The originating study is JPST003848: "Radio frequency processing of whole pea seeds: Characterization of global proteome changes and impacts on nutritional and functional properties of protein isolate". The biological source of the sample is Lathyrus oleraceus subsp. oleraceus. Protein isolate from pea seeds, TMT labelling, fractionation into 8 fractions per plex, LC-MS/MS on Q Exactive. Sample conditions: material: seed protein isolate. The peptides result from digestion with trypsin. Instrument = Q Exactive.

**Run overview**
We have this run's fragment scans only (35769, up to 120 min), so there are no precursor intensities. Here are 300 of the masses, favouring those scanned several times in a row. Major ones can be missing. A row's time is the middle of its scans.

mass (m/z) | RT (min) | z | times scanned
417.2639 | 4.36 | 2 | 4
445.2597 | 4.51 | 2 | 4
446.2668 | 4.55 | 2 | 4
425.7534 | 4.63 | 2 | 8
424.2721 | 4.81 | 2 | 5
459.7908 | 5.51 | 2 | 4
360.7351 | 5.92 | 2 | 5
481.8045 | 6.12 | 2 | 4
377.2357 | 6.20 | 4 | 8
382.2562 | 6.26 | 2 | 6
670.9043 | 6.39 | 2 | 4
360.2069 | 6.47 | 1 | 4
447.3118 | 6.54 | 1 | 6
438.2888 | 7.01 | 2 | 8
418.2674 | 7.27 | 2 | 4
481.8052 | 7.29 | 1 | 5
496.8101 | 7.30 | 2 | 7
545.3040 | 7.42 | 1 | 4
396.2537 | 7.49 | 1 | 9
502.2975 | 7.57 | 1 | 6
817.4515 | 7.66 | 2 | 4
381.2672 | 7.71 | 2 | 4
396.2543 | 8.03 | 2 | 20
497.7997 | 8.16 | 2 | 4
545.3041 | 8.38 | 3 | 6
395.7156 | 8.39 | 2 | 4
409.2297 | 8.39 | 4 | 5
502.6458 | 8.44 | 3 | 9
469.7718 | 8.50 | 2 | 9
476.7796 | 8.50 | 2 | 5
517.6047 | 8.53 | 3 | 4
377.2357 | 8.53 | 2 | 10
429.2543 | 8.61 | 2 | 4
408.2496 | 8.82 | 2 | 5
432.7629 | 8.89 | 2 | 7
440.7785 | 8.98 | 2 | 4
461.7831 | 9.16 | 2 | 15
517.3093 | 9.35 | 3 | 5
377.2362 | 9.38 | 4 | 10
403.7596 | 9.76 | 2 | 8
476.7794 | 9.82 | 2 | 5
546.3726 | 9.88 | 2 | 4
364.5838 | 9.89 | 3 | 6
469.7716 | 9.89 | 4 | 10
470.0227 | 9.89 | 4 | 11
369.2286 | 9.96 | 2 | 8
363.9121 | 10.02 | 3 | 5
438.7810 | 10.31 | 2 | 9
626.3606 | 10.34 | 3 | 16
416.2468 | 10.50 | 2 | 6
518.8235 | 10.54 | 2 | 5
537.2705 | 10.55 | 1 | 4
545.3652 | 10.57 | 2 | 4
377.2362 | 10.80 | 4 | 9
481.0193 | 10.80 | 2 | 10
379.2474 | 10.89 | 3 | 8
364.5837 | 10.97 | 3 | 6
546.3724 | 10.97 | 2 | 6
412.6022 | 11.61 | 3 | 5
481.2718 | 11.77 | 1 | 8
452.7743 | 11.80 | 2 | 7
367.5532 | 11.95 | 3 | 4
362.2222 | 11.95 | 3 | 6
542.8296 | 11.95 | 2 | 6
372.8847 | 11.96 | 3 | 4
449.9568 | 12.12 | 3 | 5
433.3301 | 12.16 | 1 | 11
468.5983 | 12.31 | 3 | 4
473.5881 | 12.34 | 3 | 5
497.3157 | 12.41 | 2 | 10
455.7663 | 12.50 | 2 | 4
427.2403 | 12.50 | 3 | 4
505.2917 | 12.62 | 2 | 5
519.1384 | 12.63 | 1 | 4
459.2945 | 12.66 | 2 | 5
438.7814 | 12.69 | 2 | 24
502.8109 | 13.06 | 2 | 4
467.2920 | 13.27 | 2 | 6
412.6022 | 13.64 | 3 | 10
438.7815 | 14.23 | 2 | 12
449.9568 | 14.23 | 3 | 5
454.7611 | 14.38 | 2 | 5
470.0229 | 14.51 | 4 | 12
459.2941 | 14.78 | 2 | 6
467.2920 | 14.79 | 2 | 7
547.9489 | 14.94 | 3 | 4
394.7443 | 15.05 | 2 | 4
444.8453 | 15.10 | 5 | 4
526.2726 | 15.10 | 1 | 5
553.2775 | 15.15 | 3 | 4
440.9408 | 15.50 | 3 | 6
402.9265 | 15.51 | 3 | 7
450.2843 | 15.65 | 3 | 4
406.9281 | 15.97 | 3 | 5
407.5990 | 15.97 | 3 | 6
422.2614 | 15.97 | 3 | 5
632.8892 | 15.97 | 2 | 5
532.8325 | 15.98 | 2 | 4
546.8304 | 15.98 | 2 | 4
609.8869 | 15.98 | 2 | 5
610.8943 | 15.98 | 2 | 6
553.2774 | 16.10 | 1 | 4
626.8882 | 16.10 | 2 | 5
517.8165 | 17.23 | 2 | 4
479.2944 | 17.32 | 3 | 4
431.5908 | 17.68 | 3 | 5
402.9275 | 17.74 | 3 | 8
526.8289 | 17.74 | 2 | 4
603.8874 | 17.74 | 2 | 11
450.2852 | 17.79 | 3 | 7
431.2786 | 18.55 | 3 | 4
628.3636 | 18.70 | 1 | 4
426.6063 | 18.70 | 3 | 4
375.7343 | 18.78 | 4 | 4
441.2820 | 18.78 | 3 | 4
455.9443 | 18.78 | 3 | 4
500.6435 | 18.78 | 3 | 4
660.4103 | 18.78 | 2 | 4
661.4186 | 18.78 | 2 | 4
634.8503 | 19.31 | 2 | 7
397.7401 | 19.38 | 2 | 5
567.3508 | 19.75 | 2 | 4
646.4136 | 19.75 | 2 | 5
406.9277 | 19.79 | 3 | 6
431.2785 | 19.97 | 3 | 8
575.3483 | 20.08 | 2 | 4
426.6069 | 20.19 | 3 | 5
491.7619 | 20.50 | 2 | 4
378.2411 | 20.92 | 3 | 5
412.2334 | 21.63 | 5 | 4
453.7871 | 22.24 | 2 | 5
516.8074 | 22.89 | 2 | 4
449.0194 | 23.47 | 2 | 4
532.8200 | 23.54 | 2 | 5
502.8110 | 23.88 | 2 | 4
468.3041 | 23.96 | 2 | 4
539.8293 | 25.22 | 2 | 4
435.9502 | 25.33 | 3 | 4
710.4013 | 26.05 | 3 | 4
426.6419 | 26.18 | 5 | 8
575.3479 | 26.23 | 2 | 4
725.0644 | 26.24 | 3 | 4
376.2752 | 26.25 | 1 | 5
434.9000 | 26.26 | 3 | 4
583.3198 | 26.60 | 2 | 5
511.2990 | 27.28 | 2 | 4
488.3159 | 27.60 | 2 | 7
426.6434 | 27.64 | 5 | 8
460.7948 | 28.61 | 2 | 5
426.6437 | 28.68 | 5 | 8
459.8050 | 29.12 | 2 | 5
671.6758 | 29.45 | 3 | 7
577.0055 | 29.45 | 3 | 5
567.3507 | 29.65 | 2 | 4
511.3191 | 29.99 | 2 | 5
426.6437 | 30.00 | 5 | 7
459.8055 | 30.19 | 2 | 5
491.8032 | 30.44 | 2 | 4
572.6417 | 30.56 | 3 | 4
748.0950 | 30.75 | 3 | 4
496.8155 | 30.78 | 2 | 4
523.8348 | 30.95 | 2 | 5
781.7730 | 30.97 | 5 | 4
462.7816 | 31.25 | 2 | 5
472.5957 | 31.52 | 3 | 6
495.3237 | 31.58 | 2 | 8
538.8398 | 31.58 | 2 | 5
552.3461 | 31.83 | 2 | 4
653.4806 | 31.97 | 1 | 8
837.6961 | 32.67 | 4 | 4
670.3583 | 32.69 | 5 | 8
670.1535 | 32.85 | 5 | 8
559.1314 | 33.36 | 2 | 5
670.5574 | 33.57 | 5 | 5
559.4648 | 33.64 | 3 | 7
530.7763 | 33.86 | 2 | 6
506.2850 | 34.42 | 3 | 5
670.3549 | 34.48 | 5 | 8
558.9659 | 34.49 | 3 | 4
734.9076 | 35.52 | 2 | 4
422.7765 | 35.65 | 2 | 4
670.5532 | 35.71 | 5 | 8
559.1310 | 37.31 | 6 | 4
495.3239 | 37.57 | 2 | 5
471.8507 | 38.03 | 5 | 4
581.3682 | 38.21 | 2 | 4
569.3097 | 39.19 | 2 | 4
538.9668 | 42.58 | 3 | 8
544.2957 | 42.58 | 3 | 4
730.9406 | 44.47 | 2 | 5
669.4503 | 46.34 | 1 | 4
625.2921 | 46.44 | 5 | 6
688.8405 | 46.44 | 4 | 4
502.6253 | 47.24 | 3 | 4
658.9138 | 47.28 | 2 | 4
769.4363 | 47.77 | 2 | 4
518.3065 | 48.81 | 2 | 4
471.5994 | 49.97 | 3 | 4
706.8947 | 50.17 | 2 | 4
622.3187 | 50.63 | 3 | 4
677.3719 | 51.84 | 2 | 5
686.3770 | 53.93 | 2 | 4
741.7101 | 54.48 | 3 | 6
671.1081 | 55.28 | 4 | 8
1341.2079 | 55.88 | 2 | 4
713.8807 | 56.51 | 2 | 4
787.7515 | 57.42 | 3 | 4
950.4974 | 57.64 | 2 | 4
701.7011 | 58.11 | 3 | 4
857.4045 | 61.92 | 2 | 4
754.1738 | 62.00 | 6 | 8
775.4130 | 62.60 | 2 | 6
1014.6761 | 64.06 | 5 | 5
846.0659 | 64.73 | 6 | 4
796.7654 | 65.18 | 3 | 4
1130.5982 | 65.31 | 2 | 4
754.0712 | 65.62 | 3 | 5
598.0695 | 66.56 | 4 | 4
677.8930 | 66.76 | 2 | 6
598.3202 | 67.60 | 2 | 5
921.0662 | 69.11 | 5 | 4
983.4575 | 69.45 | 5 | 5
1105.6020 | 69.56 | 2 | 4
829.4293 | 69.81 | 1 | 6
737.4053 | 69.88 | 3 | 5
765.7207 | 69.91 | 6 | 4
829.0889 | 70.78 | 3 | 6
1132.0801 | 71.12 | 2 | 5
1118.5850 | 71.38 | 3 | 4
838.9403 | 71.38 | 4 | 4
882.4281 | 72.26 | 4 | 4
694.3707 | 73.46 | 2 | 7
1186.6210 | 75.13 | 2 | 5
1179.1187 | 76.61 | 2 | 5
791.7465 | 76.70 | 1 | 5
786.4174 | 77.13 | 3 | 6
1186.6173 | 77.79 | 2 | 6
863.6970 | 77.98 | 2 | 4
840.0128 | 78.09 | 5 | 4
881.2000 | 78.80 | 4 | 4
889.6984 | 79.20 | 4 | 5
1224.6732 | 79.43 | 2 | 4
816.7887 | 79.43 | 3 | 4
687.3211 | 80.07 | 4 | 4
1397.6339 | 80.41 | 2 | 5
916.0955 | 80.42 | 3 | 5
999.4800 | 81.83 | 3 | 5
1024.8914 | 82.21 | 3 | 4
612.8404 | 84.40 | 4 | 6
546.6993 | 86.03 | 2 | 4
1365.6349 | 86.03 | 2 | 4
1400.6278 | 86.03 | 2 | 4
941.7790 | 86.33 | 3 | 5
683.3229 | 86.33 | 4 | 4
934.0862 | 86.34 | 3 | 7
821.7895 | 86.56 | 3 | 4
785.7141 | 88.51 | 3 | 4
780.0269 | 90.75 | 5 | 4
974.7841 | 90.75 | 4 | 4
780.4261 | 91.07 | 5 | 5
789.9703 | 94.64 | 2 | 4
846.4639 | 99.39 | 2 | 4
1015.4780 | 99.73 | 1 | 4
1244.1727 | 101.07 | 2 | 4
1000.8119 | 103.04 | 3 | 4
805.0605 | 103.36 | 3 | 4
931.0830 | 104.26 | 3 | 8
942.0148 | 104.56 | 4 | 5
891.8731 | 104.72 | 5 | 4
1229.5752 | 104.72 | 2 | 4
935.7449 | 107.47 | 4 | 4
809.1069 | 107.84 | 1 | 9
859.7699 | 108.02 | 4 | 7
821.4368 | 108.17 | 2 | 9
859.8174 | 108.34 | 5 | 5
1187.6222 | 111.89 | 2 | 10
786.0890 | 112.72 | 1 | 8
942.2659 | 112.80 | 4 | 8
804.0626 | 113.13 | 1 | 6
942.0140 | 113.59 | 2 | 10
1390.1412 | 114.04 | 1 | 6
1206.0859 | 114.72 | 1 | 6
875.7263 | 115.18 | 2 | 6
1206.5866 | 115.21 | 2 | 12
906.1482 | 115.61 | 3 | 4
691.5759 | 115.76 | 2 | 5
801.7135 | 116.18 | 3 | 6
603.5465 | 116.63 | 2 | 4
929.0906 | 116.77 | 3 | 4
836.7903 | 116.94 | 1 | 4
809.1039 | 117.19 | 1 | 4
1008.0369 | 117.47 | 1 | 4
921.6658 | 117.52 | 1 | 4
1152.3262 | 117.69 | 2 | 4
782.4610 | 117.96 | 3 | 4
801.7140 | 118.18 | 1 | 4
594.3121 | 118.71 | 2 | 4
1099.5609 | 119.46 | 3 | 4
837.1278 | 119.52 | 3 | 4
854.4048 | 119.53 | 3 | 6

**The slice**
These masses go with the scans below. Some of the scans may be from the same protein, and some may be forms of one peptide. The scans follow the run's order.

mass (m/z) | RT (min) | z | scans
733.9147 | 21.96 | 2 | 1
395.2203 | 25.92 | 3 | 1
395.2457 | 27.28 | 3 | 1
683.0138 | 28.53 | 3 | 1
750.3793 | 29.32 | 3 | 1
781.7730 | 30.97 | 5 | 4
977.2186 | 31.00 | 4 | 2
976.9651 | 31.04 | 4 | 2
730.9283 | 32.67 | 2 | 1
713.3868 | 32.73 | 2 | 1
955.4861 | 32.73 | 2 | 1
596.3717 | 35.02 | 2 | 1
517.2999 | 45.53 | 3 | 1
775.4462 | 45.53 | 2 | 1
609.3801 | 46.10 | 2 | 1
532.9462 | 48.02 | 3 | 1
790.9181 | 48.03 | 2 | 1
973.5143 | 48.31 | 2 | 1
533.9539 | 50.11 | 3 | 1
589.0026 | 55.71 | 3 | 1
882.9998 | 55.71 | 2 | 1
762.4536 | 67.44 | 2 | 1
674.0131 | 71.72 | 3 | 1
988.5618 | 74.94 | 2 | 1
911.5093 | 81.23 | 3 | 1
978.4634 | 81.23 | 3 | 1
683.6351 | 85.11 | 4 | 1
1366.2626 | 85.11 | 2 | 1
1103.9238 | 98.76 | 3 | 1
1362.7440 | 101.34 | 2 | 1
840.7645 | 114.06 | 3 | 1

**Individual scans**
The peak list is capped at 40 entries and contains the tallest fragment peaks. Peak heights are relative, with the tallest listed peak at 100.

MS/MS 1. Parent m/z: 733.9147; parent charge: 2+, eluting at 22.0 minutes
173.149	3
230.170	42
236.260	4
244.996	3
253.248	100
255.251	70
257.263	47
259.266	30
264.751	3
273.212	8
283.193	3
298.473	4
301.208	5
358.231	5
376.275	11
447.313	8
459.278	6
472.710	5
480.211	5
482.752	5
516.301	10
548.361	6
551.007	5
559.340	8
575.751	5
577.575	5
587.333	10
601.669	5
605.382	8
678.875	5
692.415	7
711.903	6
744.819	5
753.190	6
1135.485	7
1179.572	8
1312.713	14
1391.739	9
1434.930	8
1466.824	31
Assignment: (tmt)-AGTGASTSGTAK(tmt)
ID confidence: very strong
Protein: 26S proteasome non-ATPase regulatory subunit 2 homolog (KIW84_073756, A0A9D4VQC8)
Matched peaks: tag ion at 230.170, a_1 at 273.212, b_1 at 301.208, b_2 at 358.231, y_1 at 376.275, y_2 at 447.313, b_3 at 459.278, b_4 at 516.301, y_3 at 548.361, a_5 at 559.340, b_5 at 587.333, y_4 at 605.382, y_5 at 692.415, p at 1466.824

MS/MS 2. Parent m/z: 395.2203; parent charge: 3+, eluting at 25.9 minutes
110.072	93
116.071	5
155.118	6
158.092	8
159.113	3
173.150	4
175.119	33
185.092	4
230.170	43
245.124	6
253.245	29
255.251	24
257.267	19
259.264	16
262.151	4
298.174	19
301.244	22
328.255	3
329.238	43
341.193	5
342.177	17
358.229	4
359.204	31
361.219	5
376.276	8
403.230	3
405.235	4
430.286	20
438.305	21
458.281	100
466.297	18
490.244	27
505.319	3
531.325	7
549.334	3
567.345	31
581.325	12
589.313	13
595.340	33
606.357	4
Assignment: (tmt)-VEHVMPSR
ID confidence: very strong
Protein: 60S ribosomal protein L21-2 (KIW84_031083, A0A9D4XPN1)
Matched peaks: Imm-H at 110.072, y_1-NH3 at 158.092, y_1 at 175.119, int PS at 185.092, tag ion at 230.170, y_2-NH3 at 245.124, y_2 at 262.151, b_3++ at 298.174, a_1 at 301.244, b_1 at 329.238, y_3-H2O at 341.193, y_3-NH3 at 342.177, y_3 at 359.204, a_2 at 430.286, b_2 at 458.281, y_4 at 490.244, a_3 at 567.345, y_5 at 589.313, b_3 at 595.340

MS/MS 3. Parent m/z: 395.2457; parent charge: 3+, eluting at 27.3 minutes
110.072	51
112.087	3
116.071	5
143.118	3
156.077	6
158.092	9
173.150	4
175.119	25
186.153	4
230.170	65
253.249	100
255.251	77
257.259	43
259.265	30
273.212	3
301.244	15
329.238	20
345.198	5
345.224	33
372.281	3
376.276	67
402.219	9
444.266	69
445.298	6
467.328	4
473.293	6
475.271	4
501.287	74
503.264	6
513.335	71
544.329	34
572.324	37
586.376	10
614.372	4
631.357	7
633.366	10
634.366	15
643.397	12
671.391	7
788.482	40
Assignment: (tmt)-VN(deam)GAVHK(tmt)
ID confidence: very strong
Protein: 60S ribosomal protein L21-2 (KIW84_031083, A0A9D4XPN1)
Matched peaks: Imm-H at 110.072, tag ion at 230.170, a_1 at 301.244, b_1 at 329.238, y_1 at 376.276, b_2 at 444.266, a_3 at 473.293, b_3 at 501.287, y_2 at 513.335, a_4 at 544.329, b_4 at 572.324, a_5 at 643.397, b_5 at 671.391

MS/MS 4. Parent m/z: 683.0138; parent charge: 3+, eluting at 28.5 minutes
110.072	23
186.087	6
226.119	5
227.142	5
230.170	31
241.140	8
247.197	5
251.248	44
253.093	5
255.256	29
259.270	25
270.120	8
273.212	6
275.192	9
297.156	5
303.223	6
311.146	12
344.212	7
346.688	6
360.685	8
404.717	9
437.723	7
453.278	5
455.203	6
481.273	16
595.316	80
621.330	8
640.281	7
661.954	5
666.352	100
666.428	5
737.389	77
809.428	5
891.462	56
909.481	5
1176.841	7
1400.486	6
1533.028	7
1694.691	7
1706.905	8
Assignment: (tmt)-NHNAAATAVNTLGQGQNH
ID confidence: very strong
Protein: Seed albumin protein of a late embryogenesis abundant group 1 (SCA, A0A8J9XGW9)
Matched peaks: Imm-H at 110.072, int NA at 186.087, tag ion at 230.170, b_2++ at 241.140, y_2-NH3 at 253.093, y_2 at 270.120, b_1 at 344.212, b_5-NH3++ at 360.685, b_6++ at 404.717, a_2 at 453.278, y_4 at 455.203, b_2 at 481.273, b_3 at 595.316, y_6 at 640.281, b_4 at 666.352, b_5 at 737.389, b_7-H2O at 891.462, b_7 at 909.481

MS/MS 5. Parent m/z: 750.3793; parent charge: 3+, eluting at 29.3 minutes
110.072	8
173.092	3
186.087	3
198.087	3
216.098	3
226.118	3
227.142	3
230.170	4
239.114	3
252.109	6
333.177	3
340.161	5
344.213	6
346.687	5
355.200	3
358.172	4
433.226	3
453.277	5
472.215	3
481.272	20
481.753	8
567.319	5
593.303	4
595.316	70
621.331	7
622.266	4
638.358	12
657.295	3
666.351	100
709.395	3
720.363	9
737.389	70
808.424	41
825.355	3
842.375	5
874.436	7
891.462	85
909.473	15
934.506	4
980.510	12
Relative to scan 4, the neutral mass is about 202.10 Da heavier. Shared peaks include that scan's b_1, b_2, b_3, b_4, b_5 and b_7. Moved by the same mass: that scan's y_2 to 472.215 (y_4 here), y_4 to 657.295 (y_6 here), y_6 to 842.375 (y_8 here).
Assignment: (tmt)-NHNAAATAVNTLGQGQNHTT
ID confidence: very strong
Protein: Seed albumin protein of a late embryogenesis abundant group 1 (SCA, A0A8J9XGW9)
Matched peaks: Imm-H at 110.072, int AT at 173.092, int NA at 186.087, int NT-H2O at 198.087, int NT at 216.098, tag ion at 230.170, int HT at 239.114, int HN at 252.109, y_3-H2O at 340.161, b_1 at 344.213, y_3 at 358.172, a_2 at 453.277, y_4 at 472.215, b_2 at 481.272, b_8-H2O++ at 481.753, a_3 at 567.319, b_3 at 595.316, a_4 at 638.358, y_6 at 657.295, b_4 at 666.351, a_5 at 709.395, b_5-NH3 at 720.363, b_5 at 737.389, b_6 at 808.424, y_8-NH3 at 825.355, y_8 at 842.375, b_7-H2O at 891.462, b_7 at 909.473, b_8 at 980.510

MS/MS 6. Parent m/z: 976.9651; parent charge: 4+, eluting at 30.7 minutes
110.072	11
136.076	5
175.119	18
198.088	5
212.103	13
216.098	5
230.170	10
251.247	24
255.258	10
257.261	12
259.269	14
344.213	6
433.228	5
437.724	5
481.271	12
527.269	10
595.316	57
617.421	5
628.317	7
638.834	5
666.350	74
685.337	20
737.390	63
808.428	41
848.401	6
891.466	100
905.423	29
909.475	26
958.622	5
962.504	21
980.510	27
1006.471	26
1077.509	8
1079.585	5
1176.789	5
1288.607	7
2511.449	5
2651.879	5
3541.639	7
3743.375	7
Against scan 5, this peptide measures about 1655.72 Da heavier. The peaks in common include that scan's b_1, b_2, b_3, b_4, b_5, b_6, b_7 and b_8.
Assignment: (tmt)-NHNAAATAVNTLGQGQNHTTGTGGNPNATGYGTGGTHR
ID confidence: strong
Protein: Seed albumin protein of a late embryogenesis abundant group 1 (SCA, A0A8J9XGW9)
Matched peaks: Imm-H at 110.072, Imm-Y at 136.076, y_1 at 175.119, int NT-H2O at 198.088, int NP at 212.103, int NT at 216.098, tag ion at 230.170, b_1 at 344.213, b_2 at 481.271, y_5 at 527.269, b_3 at 595.316, y_6 at 628.317, b_11-H2O++ at 638.834, b_4 at 666.350, y_7 at 685.337, b_5 at 737.390, b_6 at 808.428, y_8 at 848.401, b_7-H2O at 891.466, y_9 at 905.423, b_7 at 909.475, b_8-H2O at 962.504, b_8 at 980.510, y_10 at 1006.471, y_11 at 1077.509, b_9 at 1079.585, y_13 at 1288.607

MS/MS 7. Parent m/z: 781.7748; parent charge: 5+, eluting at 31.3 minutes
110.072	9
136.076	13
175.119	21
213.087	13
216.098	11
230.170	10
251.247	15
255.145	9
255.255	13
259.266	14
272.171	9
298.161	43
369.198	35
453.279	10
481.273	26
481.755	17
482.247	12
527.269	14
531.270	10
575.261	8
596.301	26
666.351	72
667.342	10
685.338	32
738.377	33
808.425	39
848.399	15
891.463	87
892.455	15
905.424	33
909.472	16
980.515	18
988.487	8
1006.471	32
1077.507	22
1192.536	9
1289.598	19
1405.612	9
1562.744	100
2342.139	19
The same neutral mass as scan 6, at another charge. Shared peaks include scan 6's b_8, y_1, y_5, y_7, y_8, y_9, y_10 and y_11.
Assignment: (tmt)-NHNAAATAVNTLGQGQNHTTGTGGNPNATGYGTGGTHR
ID confidence: strong
Protein: Seed albumin protein of a late embryogenesis abundant group 1 (SCA, A0A8J9XGW9)
Matched peaks: Imm-H at 110.072, Imm-Y at 136.076, y_1 at 175.119, int NT at 216.098, tag ion at 230.170, b_3++ at 298.161, b_5++ at 369.198, a_2 at 453.279, b_2 at 481.273, b_8-H2O++ at 481.755, b_8-NH3++ at 482.247, y_5 at 527.269, b_4 at 666.351, y_7 at 685.338, b_6 at 808.425, y_8 at 848.399, b_7-H2O at 891.463, b_7-NH3 at 892.455, y_9 at 905.424, b_7 at 909.472, b_8 at 980.515, y_10 at 1006.471, y_11 at 1077.507

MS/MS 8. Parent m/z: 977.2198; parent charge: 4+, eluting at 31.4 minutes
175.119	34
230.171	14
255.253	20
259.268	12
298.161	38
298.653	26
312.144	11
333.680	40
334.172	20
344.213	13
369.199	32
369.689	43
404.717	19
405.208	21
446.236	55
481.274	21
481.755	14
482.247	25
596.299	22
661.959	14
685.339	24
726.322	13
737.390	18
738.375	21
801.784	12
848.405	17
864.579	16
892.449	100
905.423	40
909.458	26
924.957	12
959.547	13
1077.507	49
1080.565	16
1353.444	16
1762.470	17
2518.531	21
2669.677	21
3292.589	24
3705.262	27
Compared with scan 7, this peptide measures about 1.01 Da heavier. Shared peaks include scan 7's b_2, y_1, y_7, y_8, y_9 and y_11.
Assignment: (tmt)-NHN(deam)AAATAVNTLGQGQNHTTGTGGNPNATGYGTGGTHR
ID confidence: moderate
Close rivals: (tmt)-NHNAAATAVNTLGQGQNHTTGTGGNPN(deam)ATGYGTGGTHR - very weak
Same sequence; the site is what is uncertain.
Protein: Seed albumin protein of a late embryogenesis abundant group 1 (SCA, A0A8J9XGW9)
Matched peaks for the leading candidate: y_1 at 175.119, tag ion at 230.171, b_3++ at 298.653, b_4++ at 334.172, b_1 at 344.213, b_5++ at 369.689, b_6++ at 405.208, b_2 at 481.274, b_8-H2O++ at 482.247, b_3 at 596.299, y_7 at 685.339, b_5 at 738.375, y_8 at 848.405, b_7-H2O at 892.449, y_9 at 905.423, y_11 at 1077.507, b_9 at 1080.565

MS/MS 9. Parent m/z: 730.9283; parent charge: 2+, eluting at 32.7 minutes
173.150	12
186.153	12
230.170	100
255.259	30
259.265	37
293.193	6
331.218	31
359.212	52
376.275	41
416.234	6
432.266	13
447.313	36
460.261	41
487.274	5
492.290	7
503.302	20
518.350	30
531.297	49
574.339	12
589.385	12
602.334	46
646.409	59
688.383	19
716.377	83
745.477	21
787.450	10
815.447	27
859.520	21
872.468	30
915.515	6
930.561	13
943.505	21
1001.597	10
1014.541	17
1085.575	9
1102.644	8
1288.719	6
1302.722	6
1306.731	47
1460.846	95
Assignment: (tmt)-ETAANVGAAAK(tmt)
ID confidence: very strong
Protein: Seed albumin protein of a late embryogenesis abundant group 1 (SCA, A0A8J9XGW9)
Matched peaks: tag ion at 230.170, a_1 at 331.218, b_1 at 359.212, y_1 at 376.275, a_2 at 432.266, y_2 at 447.313, b_2 at 460.261, a_3 at 503.302, y_3 at 518.350, b_3 at 531.297, a_4 at 574.339, y_4 at 589.385, b_4 at 602.334, y_5 at 646.409, a_5 at 688.383, b_5 at 716.377, y_6 at 745.477, a_6 at 787.450, b_6 at 815.447, y_7 at 859.520, b_7 at 872.468, a_8 at 915.515, y_8 at 930.561, b_8 at 943.505, y_9 at 1001.597, b_9 at 1014.541, b_10 at 1085.575, y_10 at 1102.644, p at 1460.846

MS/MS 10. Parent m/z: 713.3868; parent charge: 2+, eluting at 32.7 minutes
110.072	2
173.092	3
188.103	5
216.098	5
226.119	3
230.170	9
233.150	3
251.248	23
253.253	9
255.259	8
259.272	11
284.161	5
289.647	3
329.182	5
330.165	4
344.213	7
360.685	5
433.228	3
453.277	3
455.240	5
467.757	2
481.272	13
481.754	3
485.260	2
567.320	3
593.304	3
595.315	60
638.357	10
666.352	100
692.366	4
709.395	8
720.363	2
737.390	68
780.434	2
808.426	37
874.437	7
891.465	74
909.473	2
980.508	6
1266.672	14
Compared with scan 4, the neutral mass is about 621.26 Da lighter. The peaks in common include that scan's b_1, b_2, b_3, b_4, b_5 and b_7.
Assignment: (tmt)-NHNAAATAVNTL
ID confidence: very strong
Protein: Seed albumin protein of a late embryogenesis abundant group 1 (SCA, A0A8J9XGW9)
Matched peaks: Imm-H at 110.072, int AT at 173.092, int NT-CO at 188.103, int NT at 216.098, tag ion at 230.170, y_2 at 233.150, y_3-H2O at 329.182, y_3-NH3 at 330.165, b_1 at 344.213, a_2 at 453.277, b_7++ at 455.240, b_2 at 481.272, b_8-H2O++ at 481.754, a_3 at 567.320, b_3 at 595.315, a_4 at 638.357, b_4 at 666.352, a_5 at 709.395, b_5-NH3 at 720.363, b_5 at 737.390, a_6 at 780.434, b_6 at 808.426, b_7-H2O at 891.465, b_7 at 909.473, b_8 at 980.508

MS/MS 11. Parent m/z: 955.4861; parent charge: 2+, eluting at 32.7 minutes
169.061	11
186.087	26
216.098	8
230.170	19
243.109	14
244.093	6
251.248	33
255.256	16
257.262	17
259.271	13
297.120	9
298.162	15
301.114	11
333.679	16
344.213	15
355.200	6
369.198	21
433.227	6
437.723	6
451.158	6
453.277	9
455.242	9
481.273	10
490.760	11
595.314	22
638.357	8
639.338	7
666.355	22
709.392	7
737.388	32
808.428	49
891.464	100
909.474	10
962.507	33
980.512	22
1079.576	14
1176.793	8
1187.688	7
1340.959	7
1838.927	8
Relative to scan 4, the neutral mass is about 137.06 Da lighter. Shared peaks include scan 4's b_1, b_2, b_3, b_4, b_5 and b_7.
Assignment: (tmt)-NHNAAATAVNTLGQGQN
ID confidence: very strong
Protein: Seed albumin protein of a late embryogenesis abundant group 1 (SCA, A0A8J9XGW9)
Matched peaks: int NA at 186.087, int NT at 216.098, tag ion at 230.170, y_2-H2O at 243.109, y_2-NH3 at 244.093, y_3-NH3 at 301.114, b_1 at 344.213, a_2 at 453.277, b_2 at 481.273, b_8++ at 490.760, b_3 at 595.314, a_4 at 638.357, b_4 at 666.355, a_5 at 709.392, b_5 at 737.388, b_6 at 808.428, b_7-H2O at 891.464, b_7 at 909.474, b_8-H2O at 962.507, b_8 at 980.512, b_9 at 1079.576

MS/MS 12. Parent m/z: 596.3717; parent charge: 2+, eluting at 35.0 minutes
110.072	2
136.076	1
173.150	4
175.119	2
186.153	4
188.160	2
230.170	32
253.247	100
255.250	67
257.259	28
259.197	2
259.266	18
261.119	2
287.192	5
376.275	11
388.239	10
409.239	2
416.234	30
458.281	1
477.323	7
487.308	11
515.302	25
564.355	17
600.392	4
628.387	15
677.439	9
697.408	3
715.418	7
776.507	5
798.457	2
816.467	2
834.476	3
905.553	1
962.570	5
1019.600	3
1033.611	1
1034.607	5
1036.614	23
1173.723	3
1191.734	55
Assignment: (tmt)-GEVISTK(tmt)
ID confidence: very strong
Protein: 60S ribosomal protein L21-2 (KIW84_031083, A0A9D4XPN1)
Matched peaks: tag ion at 230.170, a_1 at 259.197, b_1 at 287.192, y_1 at 376.275, a_2 at 388.239, b_2 at 416.234, y_2 at 477.323, a_3 at 487.308, b_3 at 515.302, y_3 at 564.355, a_4 at 600.392, b_4 at 628.387, y_4 at 677.439, b_5-H2O at 697.408, b_5 at 715.418, y_5 at 776.507, b_6-H2O at 798.457, b_6 at 816.467, y_6 at 905.553, p at 1191.734

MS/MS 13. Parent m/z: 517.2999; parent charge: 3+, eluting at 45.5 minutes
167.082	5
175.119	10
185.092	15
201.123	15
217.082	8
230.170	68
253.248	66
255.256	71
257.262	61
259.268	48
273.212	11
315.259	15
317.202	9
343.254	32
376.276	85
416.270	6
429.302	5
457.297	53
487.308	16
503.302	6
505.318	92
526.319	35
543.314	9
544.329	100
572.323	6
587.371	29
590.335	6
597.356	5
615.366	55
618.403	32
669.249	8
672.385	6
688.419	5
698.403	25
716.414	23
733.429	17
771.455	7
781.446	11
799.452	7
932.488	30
Assignment: (tmt)-LNSATTDLEK(tmt)
ID confidence: very strong
Protein: ATP synthase subunit delta', mitochondrial (Q41000)
Matched peaks: int TD at 217.082, tag ion at 230.170, a_1 at 315.259, b_1 at 343.254, y_1 at 376.276, a_2 at 429.302, b_2 at 457.297, y_2-H2O at 487.308, y_2 at 505.318, b_3-H2O at 526.319, b_3 at 544.329, a_4 at 587.371, b_4-H2O at 597.356, b_4 at 615.366, y_3 at 618.403, a_5 at 688.419, b_5-H2O at 698.403, b_5 at 716.414, y_4 at 733.429, b_6-H2O at 799.452, b_7 at 932.488

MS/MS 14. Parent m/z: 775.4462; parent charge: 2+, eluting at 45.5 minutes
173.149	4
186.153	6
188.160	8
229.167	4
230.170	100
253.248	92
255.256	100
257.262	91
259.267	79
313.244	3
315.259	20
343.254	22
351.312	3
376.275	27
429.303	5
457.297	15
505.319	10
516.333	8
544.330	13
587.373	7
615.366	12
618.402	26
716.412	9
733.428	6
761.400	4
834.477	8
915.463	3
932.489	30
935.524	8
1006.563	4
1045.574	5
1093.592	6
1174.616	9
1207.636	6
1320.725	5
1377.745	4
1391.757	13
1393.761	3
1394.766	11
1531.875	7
The same neutral mass as scan 13, at another charge and at about the same time. Shared peaks include scan 13's b_3, b_4, b_5, b_7, y_1, y_2, y_3 and y_4.
Assignment: (tmt)-LNSATTDLEK(tmt)
ID confidence: very strong
Protein: ATP synthase subunit delta', mitochondrial (Q41000)
Matched peaks: tag ion at 230.170, a_1 at 315.259, b_1 at 343.254, y_1 at 376.275, a_2 at 429.303, b_2 at 457.297, y_2 at 505.319, a_3 at 516.333, b_3 at 544.330, a_4 at 587.373, b_4 at 615.366, y_3 at 618.402, b_5 at 716.412, y_4 at 733.428, y_5 at 834.477, b_7-NH3 at 915.463, b_7 at 932.489, y_6 at 935.524, y_7 at 1006.563, b_8 at 1045.574, y_8 at 1093.592, b_9 at 1174.616, y_9 at 1207.636

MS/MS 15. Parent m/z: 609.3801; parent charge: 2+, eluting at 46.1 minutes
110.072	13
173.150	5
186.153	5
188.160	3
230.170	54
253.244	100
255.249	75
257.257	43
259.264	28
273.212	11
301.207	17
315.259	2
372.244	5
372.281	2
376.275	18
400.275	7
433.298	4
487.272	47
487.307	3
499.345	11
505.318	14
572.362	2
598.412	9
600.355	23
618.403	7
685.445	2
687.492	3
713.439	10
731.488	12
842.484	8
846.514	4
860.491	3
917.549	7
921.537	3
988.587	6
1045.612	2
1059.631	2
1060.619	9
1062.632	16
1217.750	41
Assignment: (tmt)-AADLIEK(tmt)
ID confidence: moderate
Close rivals: (tmt)-AADLLEK(tmt) - very weak
Mass alone cannot separate the I and L versions.
Protein: aldehyde dehydrogenase (NAD(+)) (KIW84_043710, A0A9D5APG0)
Matched peaks for the leading candidate: tag ion at 230.170, a_1 at 273.212, b_1 at 301.207, b_2 at 372.244, y_1 at 376.275, b_3 at 487.272, y_2-H2O at 487.307, y_2 at 505.318, a_4 at 572.362, b_4 at 600.355, y_3 at 618.403, a_5 at 685.445, b_5 at 713.439, y_4 at 731.488, b_6 at 842.484, y_5 at 846.514, y_6 at 917.549, p at 1217.750

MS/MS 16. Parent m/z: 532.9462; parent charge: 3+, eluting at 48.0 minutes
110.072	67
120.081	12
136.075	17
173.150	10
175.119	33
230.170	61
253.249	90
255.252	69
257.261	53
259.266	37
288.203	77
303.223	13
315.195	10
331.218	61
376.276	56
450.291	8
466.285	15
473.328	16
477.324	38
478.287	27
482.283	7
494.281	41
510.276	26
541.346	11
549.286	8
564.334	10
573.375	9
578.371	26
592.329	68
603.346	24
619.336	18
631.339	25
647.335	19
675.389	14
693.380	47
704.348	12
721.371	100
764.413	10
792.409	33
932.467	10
Assignment: (tmt)-TYH(ox)IGDYVDIR
ID confidence: weak
Protein: 60S ribosomal protein L21-2 (KIW84_031083, A0A9D4XPN1), if the peptide is right
Matched peaks: Imm-H at 110.072, Imm-Y at 136.075, y_1 at 175.119, tag ion at 230.170, y_2 at 288.203, a_1 at 303.223, b_1 at 331.218, a_2 at 466.285, b_2 at 494.281, a_3 at 619.336, b_3 at 647.335, b_6 at 932.467

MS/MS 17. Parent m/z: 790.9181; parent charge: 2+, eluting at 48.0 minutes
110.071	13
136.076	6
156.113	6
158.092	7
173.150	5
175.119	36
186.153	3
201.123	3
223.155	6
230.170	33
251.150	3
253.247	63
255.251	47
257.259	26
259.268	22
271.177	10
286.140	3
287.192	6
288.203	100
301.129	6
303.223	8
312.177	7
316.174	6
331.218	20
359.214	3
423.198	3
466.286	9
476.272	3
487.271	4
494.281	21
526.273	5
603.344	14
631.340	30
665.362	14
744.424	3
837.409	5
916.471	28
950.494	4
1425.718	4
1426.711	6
Assignment: (tmt)-TYHIGDYVDIR
ID confidence: very strong
Protein: 60S ribosomal protein L21-2 (KIW84_031083, A0A9D4XPN1)
Matched peaks: Imm-H at 110.071, Imm-Y at 136.076, y_1-NH3 at 158.092, y_1 at 175.119, int HI-CO at 223.155, tag ion at 230.170, int HI at 251.150, y_2-NH3 at 271.177, int IGD at 286.140, y_2 at 288.203, int YH at 301.129, a_1 at 303.223, b_1 at 331.218, int HIGD at 423.198, a_2 at 466.286, b_2-H2O at 476.272, b_2 at 494.281, a_3 at 603.344, b_3 at 631.340, y_5 at 665.362, b_4 at 744.424, y_7 at 837.409, b_6 at 916.471, y_8 at 950.494

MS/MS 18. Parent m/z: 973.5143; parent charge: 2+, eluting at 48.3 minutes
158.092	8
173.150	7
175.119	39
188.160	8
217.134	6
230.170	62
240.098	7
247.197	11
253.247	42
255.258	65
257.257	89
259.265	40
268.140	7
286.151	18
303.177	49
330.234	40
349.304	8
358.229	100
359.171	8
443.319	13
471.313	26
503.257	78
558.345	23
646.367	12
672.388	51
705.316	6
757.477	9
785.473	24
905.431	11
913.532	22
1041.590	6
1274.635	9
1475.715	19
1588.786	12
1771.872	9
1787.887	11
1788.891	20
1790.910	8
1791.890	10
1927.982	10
Assignment: (tmt)-QISNLQQSISDAEQR
ID confidence: very strong
Protein: Keratin, type II cytoskeletal 1 (KRT1, P04264, Homo sapiens) (or a close relative), a common contaminant
Matched peaks: y_1-NH3 at 158.092, y_1 at 175.119, tag ion at 230.170, y_2-NH3 at 286.151, y_2 at 303.177, a_1 at 330.234, b_1 at 358.229, a_2 at 443.319, b_2 at 471.313, y_4 at 503.257, b_3 at 558.345, b_4 at 672.388, y_6 at 705.316, a_5 at 757.477, b_5 at 785.473, y_8 at 905.431, b_6 at 913.532, b_7 at 1041.590, y_11 at 1274.635, y_13 at 1475.715, y_14 at 1588.786

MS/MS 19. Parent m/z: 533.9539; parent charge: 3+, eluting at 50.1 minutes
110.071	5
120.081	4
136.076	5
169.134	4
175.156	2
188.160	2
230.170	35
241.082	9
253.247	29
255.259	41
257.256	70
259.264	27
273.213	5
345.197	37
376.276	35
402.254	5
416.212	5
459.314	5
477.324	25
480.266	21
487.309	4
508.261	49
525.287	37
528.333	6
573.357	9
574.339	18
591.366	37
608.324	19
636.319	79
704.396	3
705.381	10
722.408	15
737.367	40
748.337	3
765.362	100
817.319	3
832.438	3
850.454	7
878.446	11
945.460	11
Assignment: (tmt)-DYQELMNTK(tmt)
ID confidence: very strong
Protein: Keratin, type II cytoskeletal 1 (KRT1, P04264, Homo sapiens) (or a close relative), a common contaminant
Matched peaks: Imm-Y at 136.076, tag ion at 230.170, b_1 at 345.197, y_1 at 376.276, y_2-H2O at 459.314, y_2 at 477.324, a_2 at 480.266, b_2 at 508.261, y_3-H2O at 573.357, y_3-NH3 at 574.339, y_3 at 591.366, a_3 at 608.324, b_3 at 636.319, y_4-H2O at 704.396, y_4-NH3 at 705.381, y_4 at 722.408, a_4 at 737.367, b_4-NH3 at 748.337, b_4 at 765.362, a_5 at 850.454, b_5 at 878.446

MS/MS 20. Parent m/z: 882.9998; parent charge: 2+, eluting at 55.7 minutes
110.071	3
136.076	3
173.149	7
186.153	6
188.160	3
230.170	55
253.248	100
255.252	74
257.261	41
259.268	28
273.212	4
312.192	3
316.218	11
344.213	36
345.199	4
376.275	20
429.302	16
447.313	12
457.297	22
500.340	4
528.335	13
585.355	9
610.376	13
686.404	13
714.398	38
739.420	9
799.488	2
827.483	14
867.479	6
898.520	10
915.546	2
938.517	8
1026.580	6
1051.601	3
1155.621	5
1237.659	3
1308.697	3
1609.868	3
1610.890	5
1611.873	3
Assignment: (tmt)-NLAGEIAQEYAK(tmt)
ID confidence: very strong
Protein: 26S proteasome non-ATPase regulatory subunit 2 homolog (KIW84_073756, A0A9D4VQC8)
Matched peaks: Imm-Y at 136.076, tag ion at 230.170, a_1 at 316.218, b_1 at 344.213, y_1 at 376.275, a_2 at 429.302, y_2 at 447.313, b_2 at 457.297, a_3 at 500.340, b_3 at 528.335, b_4 at 585.355, y_3 at 610.376, a_5 at 686.404, b_5 at 714.398, y_4 at 739.420, a_6 at 799.488, b_6 at 827.483, y_5 at 867.479, b_7 at 898.520, y_6 at 938.517, b_8 at 1026.580, y_7 at 1051.601, b_9 at 1155.621, y_9 at 1237.659, y_10 at 1308.697

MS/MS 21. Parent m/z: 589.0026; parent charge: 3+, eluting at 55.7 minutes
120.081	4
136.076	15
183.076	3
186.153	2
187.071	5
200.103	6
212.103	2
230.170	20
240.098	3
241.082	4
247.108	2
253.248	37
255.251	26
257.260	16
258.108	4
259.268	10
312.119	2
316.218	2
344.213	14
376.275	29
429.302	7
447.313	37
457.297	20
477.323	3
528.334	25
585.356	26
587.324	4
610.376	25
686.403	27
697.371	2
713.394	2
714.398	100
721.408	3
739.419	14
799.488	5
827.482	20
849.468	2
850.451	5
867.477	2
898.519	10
Same neutral mass as scan 20, in a different charge state and at about the same time. Shared peaks include that scan's b_5, b_6, b_7, y_1, y_2, y_3, y_4 and y_5.
Assignment: (tmt)-NLAGEIAQEYAK(tmt)
ID confidence: very strong
Protein: 26S proteasome non-ATPase regulatory subunit 2 homolog (KIW84_073756, A0A9D4VQC8)
Matched peaks: Imm-Y at 136.076, int GE at 187.071, int AQ at 200.103, tag ion at 230.170, int QE-H2O at 240.098, int QE at 258.108, a_1 at 316.218, b_1 at 344.213, y_1 at 376.275, a_2 at 429.302, y_2 at 447.313, b_2 at 457.297, b_3 at 528.334, b_4 at 585.356, y_3 at 610.376, a_5 at 686.403, b_5-NH3 at 697.371, b_5 at 714.398, y_4-H2O at 721.408, y_4 at 739.419, a_6 at 799.488, b_6 at 827.482, y_5-H2O at 849.468, y_5-NH3 at 850.451, y_5 at 867.477, b_7 at 898.519

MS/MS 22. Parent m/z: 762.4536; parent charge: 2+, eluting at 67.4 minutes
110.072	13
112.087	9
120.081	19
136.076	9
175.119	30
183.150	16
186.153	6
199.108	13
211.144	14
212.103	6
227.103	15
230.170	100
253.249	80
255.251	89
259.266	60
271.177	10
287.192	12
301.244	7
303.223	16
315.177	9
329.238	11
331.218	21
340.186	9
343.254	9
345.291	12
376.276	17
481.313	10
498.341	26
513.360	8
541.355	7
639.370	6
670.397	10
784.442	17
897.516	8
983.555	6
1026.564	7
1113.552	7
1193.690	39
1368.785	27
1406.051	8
Assignment: (tmt)-TPLENLEPILR
ID confidence: very strong
Protein: Protein ROOT HAIR DEFECTIVE 3 homolog (KIW84_014648, A0A9D5GZD3)
Matched peaks: Imm-R-NH3 at 112.087, y_1 at 175.119, tag ion at 230.170, y_2-NH3 at 271.177, a_1 at 303.223, b_1 at 331.218, int PLE at 340.186, y_4-NH3 at 481.313, y_4 at 498.341, a_3 at 513.360, b_3 at 541.355, b_4 at 670.397, b_5 at 784.442, b_6 at 897.516, y_8 at 983.555, b_7 at 1026.564, y_10 at 1193.690

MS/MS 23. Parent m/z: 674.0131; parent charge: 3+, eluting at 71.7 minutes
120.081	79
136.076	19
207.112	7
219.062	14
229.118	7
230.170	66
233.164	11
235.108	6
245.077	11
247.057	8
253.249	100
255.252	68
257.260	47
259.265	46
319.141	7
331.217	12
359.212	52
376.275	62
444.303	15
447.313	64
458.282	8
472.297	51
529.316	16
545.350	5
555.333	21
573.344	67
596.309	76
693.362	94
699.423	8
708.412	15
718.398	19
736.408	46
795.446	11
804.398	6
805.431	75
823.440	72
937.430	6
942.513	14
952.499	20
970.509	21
Assignment: [+229.1629]-EITYSFIDEPC[+45.9877]AK[+229.1629]
ID confidence: strong
Protein: ARM repeat superfamily protein (KIW84_075582, A0A9D4VX26)
Matched peaks: Imm-F at 120.081, Imm-Y at 136.076, int SF-CO at 207.112, int PC[+45.9877]-CO at 219.062, int ID at 229.118, tag ion at 230.170, int SF at 235.108, int DE at 245.077, int PC[+45.9877] at 247.057, a_1 at 331.217, b_1 at 359.212, y_1 at 376.275, a_2 at 444.303, y_2 at 447.313, b_2 at 472.297, a_3 at 545.350, b_3-H2O at 555.333, b_3 at 573.344, y_3 at 596.309, y_4 at 693.362, a_4 at 708.412, b_4-H2O at 718.398, b_4 at 736.408, a_5 at 795.446, y_5-H2O at 804.398, b_5-H2O at 805.431, b_5 at 823.440, y_6 at 937.430, a_6 at 942.513, b_6-H2O at 952.499, b_6 at 970.509

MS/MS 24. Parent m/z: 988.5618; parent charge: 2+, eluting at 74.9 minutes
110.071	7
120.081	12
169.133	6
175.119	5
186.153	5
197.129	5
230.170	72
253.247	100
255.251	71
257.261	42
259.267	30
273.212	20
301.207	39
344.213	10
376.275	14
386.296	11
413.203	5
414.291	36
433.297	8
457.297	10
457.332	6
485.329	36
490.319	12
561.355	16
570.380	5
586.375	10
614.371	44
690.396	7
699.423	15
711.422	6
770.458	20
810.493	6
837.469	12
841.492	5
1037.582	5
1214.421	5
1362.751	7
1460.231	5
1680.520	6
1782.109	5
Assignment: (tmt)-ALAEPVESLFEAGGK(tmt)
ID confidence: very strong
Protein: Protein ROOT HAIR DEFECTIVE 3 homolog (KIW84_014648, A0A9D5GZD3)
Matched peaks: Imm-F at 120.081, int PV-CO at 169.133, int PV at 197.129, tag ion at 230.170, a_1 at 273.212, b_1 at 301.207, y_1 at 376.275, a_2 at 386.296, int PVES at 413.203, b_2 at 414.291, y_2 at 433.297, a_3 at 457.332, b_3 at 485.329, y_3 at 490.319, y_4 at 561.355, a_4 at 586.375, b_4 at 614.371, y_5 at 690.396, b_5 at 711.422, b_6 at 810.493, y_6 at 837.469, y_8 at 1037.582, y_11 at 1362.751

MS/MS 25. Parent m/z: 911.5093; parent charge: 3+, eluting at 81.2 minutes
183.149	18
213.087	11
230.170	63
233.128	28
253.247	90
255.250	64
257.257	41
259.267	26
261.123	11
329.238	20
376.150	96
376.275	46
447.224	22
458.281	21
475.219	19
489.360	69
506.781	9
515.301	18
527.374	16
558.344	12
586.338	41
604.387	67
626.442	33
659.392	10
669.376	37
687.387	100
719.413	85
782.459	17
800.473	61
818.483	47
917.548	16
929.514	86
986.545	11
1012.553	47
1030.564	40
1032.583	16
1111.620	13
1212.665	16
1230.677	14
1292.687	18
Assignment: (tmt)-VEGATLETVTPIPYDVVN(deam)DLK(tmt)
ID confidence: very strong
Protein: 60S ribosomal protein L21-2 (KIW84_031083, A0A9D4XPN1)
Matched peaks: tag ion at 230.170, int PY-CO at 233.128, int PY at 261.123, b_1 at 329.238, int PYD at 376.150, y_1 at 376.275, b_2 at 458.281, int PYDV at 475.219, y_2 at 489.360, b_3 at 515.301, a_4 at 558.344, b_4 at 586.338, y_3 at 604.387, a_5 at 659.392, b_5-H2O at 669.376, b_5 at 687.387, y_4 at 719.413, b_6-H2O at 782.459, b_6 at 800.473, y_5 at 818.483, y_6 at 917.548, b_7 at 929.514, b_8-H2O at 1012.553, b_8 at 1030.564, y_7 at 1032.583, b_9-H2O at 1111.620, b_10-H2O at 1212.665, b_10 at 1230.677, y_9 at 1292.687

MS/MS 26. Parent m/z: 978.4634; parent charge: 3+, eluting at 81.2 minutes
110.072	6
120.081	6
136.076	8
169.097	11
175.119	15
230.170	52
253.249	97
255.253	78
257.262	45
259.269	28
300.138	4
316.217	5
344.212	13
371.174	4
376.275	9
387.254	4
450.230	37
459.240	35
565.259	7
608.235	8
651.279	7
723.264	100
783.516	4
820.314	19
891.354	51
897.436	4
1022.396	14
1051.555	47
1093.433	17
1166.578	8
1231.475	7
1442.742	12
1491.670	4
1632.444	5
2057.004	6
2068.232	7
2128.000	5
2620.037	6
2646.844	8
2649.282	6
Assignment: [+229.1629]-NDC[+45.9877]DPAMALLGDYIDK[+229.1629]EDSSTR
ID confidence: strong
Protein: 26S proteasome non-ATPase regulatory subunit 2 homolog (KIW84_073756, A0A9D4VQC8)
Matched peaks: Imm-Y at 136.076, int PA at 169.097, y_1 at 175.119, tag ion at 230.170, int PAM at 300.138, a_1 at 316.217, b_1 at 344.212, int PAMA at 371.174, y_4 at 450.230, b_2 at 459.240, y_5 at 565.259, b_3 at 608.235, b_4 at 723.264, b_5 at 820.314, b_6 at 891.354, b_7 at 1022.396, y_7 at 1051.555, b_8 at 1093.433, y_8 at 1166.578, y_10 at 1442.742, b_12 at 1491.670

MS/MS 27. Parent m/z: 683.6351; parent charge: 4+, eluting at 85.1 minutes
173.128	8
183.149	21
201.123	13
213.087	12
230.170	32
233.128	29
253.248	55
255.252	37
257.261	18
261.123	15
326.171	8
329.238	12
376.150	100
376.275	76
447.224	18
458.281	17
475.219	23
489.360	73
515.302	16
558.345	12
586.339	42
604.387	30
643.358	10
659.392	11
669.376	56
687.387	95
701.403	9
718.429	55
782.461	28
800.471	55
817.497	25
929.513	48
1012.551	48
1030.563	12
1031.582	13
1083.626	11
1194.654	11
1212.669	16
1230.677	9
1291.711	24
Against scan 25, the neutral mass is about 0.99 Da lighter. Shared peaks include scan 25's b_5, b_6, b_7, b_8, b_10, y_1, y_2 and y_3. Shifted by that mass: scan 25's y_4 to 718.429, y_5 to 817.497, y_9 to 1291.711.
Assignment: (tmt)-VEGATLETVTPIPYDVVNDLK(tmt)
ID confidence: very strong
Protein: 60S ribosomal protein L21-2 (KIW84_031083, A0A9D4XPN1)
Matched peaks: int TV-CO at 173.128, int TV at 201.123, tag ion at 230.170, int PY-CO at 233.128, int PY at 261.123, b_1 at 329.238, int PYD at 376.150, y_1 at 376.275, b_2 at 458.281, int PYDV at 475.219, y_2 at 489.360, b_3 at 515.302, a_4 at 558.345, b_4 at 586.339, y_3 at 604.387, a_5 at 659.392, b_5-H2O at 669.376, b_5 at 687.387, y_4-NH3 at 701.403, y_4 at 718.429, b_6-H2O at 782.461, b_6 at 800.471, y_5 at 817.497, b_7 at 929.513, b_8-H2O at 1012.551, b_8 at 1030.563, y_8 at 1194.654, b_10-H2O at 1212.669, b_10 at 1230.677, y_9 at 1291.711

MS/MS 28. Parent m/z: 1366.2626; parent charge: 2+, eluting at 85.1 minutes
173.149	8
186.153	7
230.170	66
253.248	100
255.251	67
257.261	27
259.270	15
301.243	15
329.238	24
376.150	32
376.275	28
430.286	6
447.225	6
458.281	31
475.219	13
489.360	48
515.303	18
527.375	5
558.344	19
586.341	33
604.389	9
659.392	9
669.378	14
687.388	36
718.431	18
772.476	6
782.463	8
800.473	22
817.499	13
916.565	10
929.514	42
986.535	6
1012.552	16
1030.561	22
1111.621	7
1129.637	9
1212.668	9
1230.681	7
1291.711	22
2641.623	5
The same neutral mass as scan 27, in a different charge state and at about the same time. The peaks in common include that scan's b_8, b_10, y_1, y_2, y_3, y_4, y_5 and y_9.
Assignment: (tmt)-VEGATLETVTPIPYDVVNDLK(tmt)
ID confidence: very strong
Protein: 60S ribosomal protein L21-2 (KIW84_031083, A0A9D4XPN1)
Matched peaks: tag ion at 230.170, a_1 at 301.243, b_1 at 329.238, int PYD at 376.150, y_1 at 376.275, a_2 at 430.286, b_2 at 458.281, int PYDV at 475.219, y_2 at 489.360, b_3 at 515.303, a_4 at 558.344, b_4 at 586.341, y_3 at 604.389, a_5 at 659.392, b_5-H2O at 669.378, b_5 at 687.388, y_4 at 718.431, a_6 at 772.476, b_6-H2O at 782.463, b_6 at 800.473, y_5 at 817.499, y_6 at 916.565, b_7 at 929.514, b_8-H2O at 1012.552, b_8 at 1030.561, b_9-H2O at 1111.621, b_9 at 1129.637, b_10-H2O at 1212.668, b_10 at 1230.681, y_9 at 1291.711

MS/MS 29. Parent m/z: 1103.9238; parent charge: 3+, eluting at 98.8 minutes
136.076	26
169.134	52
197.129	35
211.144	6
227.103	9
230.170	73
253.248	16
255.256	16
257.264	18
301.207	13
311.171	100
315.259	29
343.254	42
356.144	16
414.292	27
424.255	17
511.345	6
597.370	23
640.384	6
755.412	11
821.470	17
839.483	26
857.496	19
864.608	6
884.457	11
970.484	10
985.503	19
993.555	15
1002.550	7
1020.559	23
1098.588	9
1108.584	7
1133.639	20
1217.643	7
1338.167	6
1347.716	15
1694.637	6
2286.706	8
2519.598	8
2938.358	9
Assignment: (tmt)-ALPEDETIPVISPEELPAADGVLFGFPTR
ID confidence: strong
Protein: NAD(P)H dehydrogenase (quinone) (KIW84_024667, A0A9D5B9N0)
Matched peaks: tag ion at 230.170, b_1 at 301.207, b_2 at 414.292, b_3 at 511.345, b_4 at 640.384, b_5 at 755.412, b_6 at 884.457, b_7 at 985.503, y_9 at 993.555, b_8 at 1098.588, y_10 at 1108.584, y_13 at 1347.716

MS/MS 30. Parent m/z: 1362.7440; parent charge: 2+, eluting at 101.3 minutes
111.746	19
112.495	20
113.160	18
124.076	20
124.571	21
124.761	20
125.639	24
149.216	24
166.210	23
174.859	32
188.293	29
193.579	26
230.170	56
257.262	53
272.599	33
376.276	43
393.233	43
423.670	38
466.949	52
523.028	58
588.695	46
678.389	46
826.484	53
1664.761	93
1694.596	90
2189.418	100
Assignment: unidentified

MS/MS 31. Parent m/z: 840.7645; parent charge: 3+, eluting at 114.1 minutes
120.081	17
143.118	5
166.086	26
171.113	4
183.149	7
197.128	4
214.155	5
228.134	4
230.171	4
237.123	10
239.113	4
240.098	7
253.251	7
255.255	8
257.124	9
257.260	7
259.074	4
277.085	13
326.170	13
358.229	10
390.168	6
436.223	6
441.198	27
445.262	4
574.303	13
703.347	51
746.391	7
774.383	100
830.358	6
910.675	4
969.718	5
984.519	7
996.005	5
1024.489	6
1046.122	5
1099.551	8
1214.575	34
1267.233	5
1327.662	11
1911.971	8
Assignment: (tmt)-QSEEAPIDDLM(ox)ELVQQIVAF
ID confidence: very strong
Protein: 26S proteasome non-ATPase regulatory subunit 2 homolog (KIW84_073756, A0A9D4VQC8)
Matched peaks: Imm-F at 120.081, int VA-CO at 143.118, y_1 at 166.086, int VA at 171.113, int VQ at 228.134, tag ion at 230.171, y_2 at 237.123, int QQ at 257.124, int M(ox)E-H2O at 259.074, int M(ox)E at 277.085, int PID at 326.170, b_1 at 358.229, int LM(ox)E at 390.168, int PIDD at 441.198, b_2 at 445.262, b_3 at 574.303, b_4 at 703.347, a_5 at 746.391, b_5 at 774.383, b_7 at 984.519, b_8 at 1099.551, b_9 at 1214.575, b_10 at 1327.662

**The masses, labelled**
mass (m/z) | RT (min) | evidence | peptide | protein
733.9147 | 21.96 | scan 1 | (tmt)-AGTGASTSGTAK(tmt) | 26S proteasome non-ATPase regulatory subunit 2 homolog (A0A9D4VQC8)
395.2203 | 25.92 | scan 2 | (tmt)-VEHVMPSR | 60S ribosomal protein L21-2 (A0A9D4XPN1)
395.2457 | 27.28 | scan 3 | (tmt)-VN(deam)GAVHK(tmt) | 60S ribosomal protein L21-2 (A0A9D4XPN1)
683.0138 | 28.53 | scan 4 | (tmt)-NHNAAATAVNTLGQGQNH | SCA
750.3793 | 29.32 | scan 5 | (tmt)-NHNAAATAVNTLGQGQNHTT | SCA
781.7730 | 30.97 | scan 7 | (tmt)-NHNAAATAVNTLGQGQNHTTGTGGNPNATGYGTGGTHR | SCA
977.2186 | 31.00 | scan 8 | (tmt)-NHN(deam)AAATAVNTLGQGQNHTTGTGGNPNATGYGTGGTHR (site uncertain) | SCA
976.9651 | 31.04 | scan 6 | (tmt)-NHNAAATAVNTLGQGQNHTTGTGGNPNATGYGTGGTHR | SCA
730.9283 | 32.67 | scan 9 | (tmt)-ETAANVGAAAK(tmt) | SCA
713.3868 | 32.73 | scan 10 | (tmt)-NHNAAATAVNTL | SCA
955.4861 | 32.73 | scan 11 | (tmt)-NHNAAATAVNTLGQGQN | SCA
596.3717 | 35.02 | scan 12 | (tmt)-GEVISTK(tmt) | 60S ribosomal protein L21-2 (A0A9D4XPN1)
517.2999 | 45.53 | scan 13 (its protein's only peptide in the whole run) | (tmt)-LNSATTDLEK(tmt) | ATP synthase subunit delta', mitochondrial (Q41000) (rests on one peptide)
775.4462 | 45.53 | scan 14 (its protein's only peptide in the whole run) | (tmt)-LNSATTDLEK(tmt) | ATP synthase subunit delta', mitochondrial (Q41000) (rests on one peptide)
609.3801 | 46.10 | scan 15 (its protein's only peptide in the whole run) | (tmt)-AADLIEK(tmt) (I or L uncertain) | aldehyde dehydrogenase (NAD(+)) (A0A9D5APG0) (rests on one peptide)
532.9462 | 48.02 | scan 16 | (tmt)-TYH(ox)IGDYVDIR (uncertain) | 60S ribosomal protein L21-2 (A0A9D4XPN1), if the peptide is right
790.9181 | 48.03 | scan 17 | (tmt)-TYHIGDYVDIR | 60S ribosomal protein L21-2 (A0A9D4XPN1)
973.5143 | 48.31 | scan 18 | (tmt)-QISNLQQSISDAEQR | KRT1 of Homo sapiens (or a close relative), a contaminant
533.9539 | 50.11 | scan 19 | (tmt)-DYQELMNTK(tmt) | KRT1 of Homo sapiens (or a close relative), a contaminant
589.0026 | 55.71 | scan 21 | (tmt)-NLAGEIAQEYAK(tmt) | 26S proteasome non-ATPase regulatory subunit 2 homolog (A0A9D4VQC8)
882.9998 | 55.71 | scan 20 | (tmt)-NLAGEIAQEYAK(tmt) | 26S proteasome non-ATPase regulatory subunit 2 homolog (A0A9D4VQC8)
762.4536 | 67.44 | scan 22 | (tmt)-TPLENLEPILR | Protein ROOT HAIR DEFECTIVE 3 homolog (A0A9D5GZD3)
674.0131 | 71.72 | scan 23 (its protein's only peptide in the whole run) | [+229.1629]-EITYSFIDEPC[+45.9877]AK[+229.1629] | ARM repeat superfamily protein (A0A9D4VX26) (rests on one peptide)
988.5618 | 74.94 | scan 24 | (tmt)-ALAEPVESLFEAGGK(tmt) | Protein ROOT HAIR DEFECTIVE 3 homolog (A0A9D5GZD3)
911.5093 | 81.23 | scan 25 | (tmt)-VEGATLETVTPIPYDVVN(deam)DLK(tmt) | 60S ribosomal protein L21-2 (A0A9D4XPN1)
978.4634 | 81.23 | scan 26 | [+229.1629]-NDC[+45.9877]DPAMALLGDYIDK[+229.1629]EDSSTR | 26S proteasome non-ATPase regulatory subunit 2 homolog (A0A9D4VQC8)
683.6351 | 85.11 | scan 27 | (tmt)-VEGATLETVTPIPYDVVNDLK(tmt) | 60S ribosomal protein L21-2 (A0A9D4XPN1)
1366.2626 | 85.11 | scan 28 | (tmt)-VEGATLETVTPIPYDVVNDLK(tmt) | 60S ribosomal protein L21-2 (A0A9D4XPN1)
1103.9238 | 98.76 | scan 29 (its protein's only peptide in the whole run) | (tmt)-ALPEDETIPVISPEELPAADGVLFGFPTR | NAD(P)H dehydrogenase (quinone) (A0A9D5B9N0) (rests on one peptide)
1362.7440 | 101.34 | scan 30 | unassigned | -
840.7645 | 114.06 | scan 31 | (tmt)-QSEEAPIDDLM(ox)ELVQQIVAF | 26S proteasome non-ATPase regulatory subunit 2 homolog (A0A9D4VQC8)

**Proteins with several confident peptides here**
- Scans 1, 20, 21, 26 and 31: 4 peptides of 26S proteasome non-ATPase regulatory subunit 2 homolog (KIW84_073756, A0A9D4VQC8). These scans cover residues 8-19, 151-162, 164-183 and 457-478 of its 886 residues.
- Scans 2, 3, 12, 17, 25, 27 and 28: 5 peptides of 60S ribosomal protein L21-2 (KIW84_031083, A0A9D4XPN1). These scans cover residues 44-61, 104-111, 134-140 and 152-172 of its 175 residues. Scan 16 may belong here too.
- Scans 4, 5, 6, 7, 8, 9, 10 and 11: 6 peptides of Seed albumin protein of a late embryogenesis abundant group 1 (SCA, A0A8J9XGW9). These scans cover residues 6-16 and 64-101 of its 101 residues.
- Scans 18 and 19: 2 peptides of Keratin, type II cytoskeletal 1 (KRT1, P04264, Homo sapiens), a common contaminant. These scans cover residues 418-432 and 464-472 of its 644 residues.
- Scans 22 and 24: 2 peptides of Protein ROOT HAIR DEFECTIVE 3 homolog (KIW84_014648, A0A9D5GZD3). These scans cover residues 177-187 and 468-482 of its 832 residues.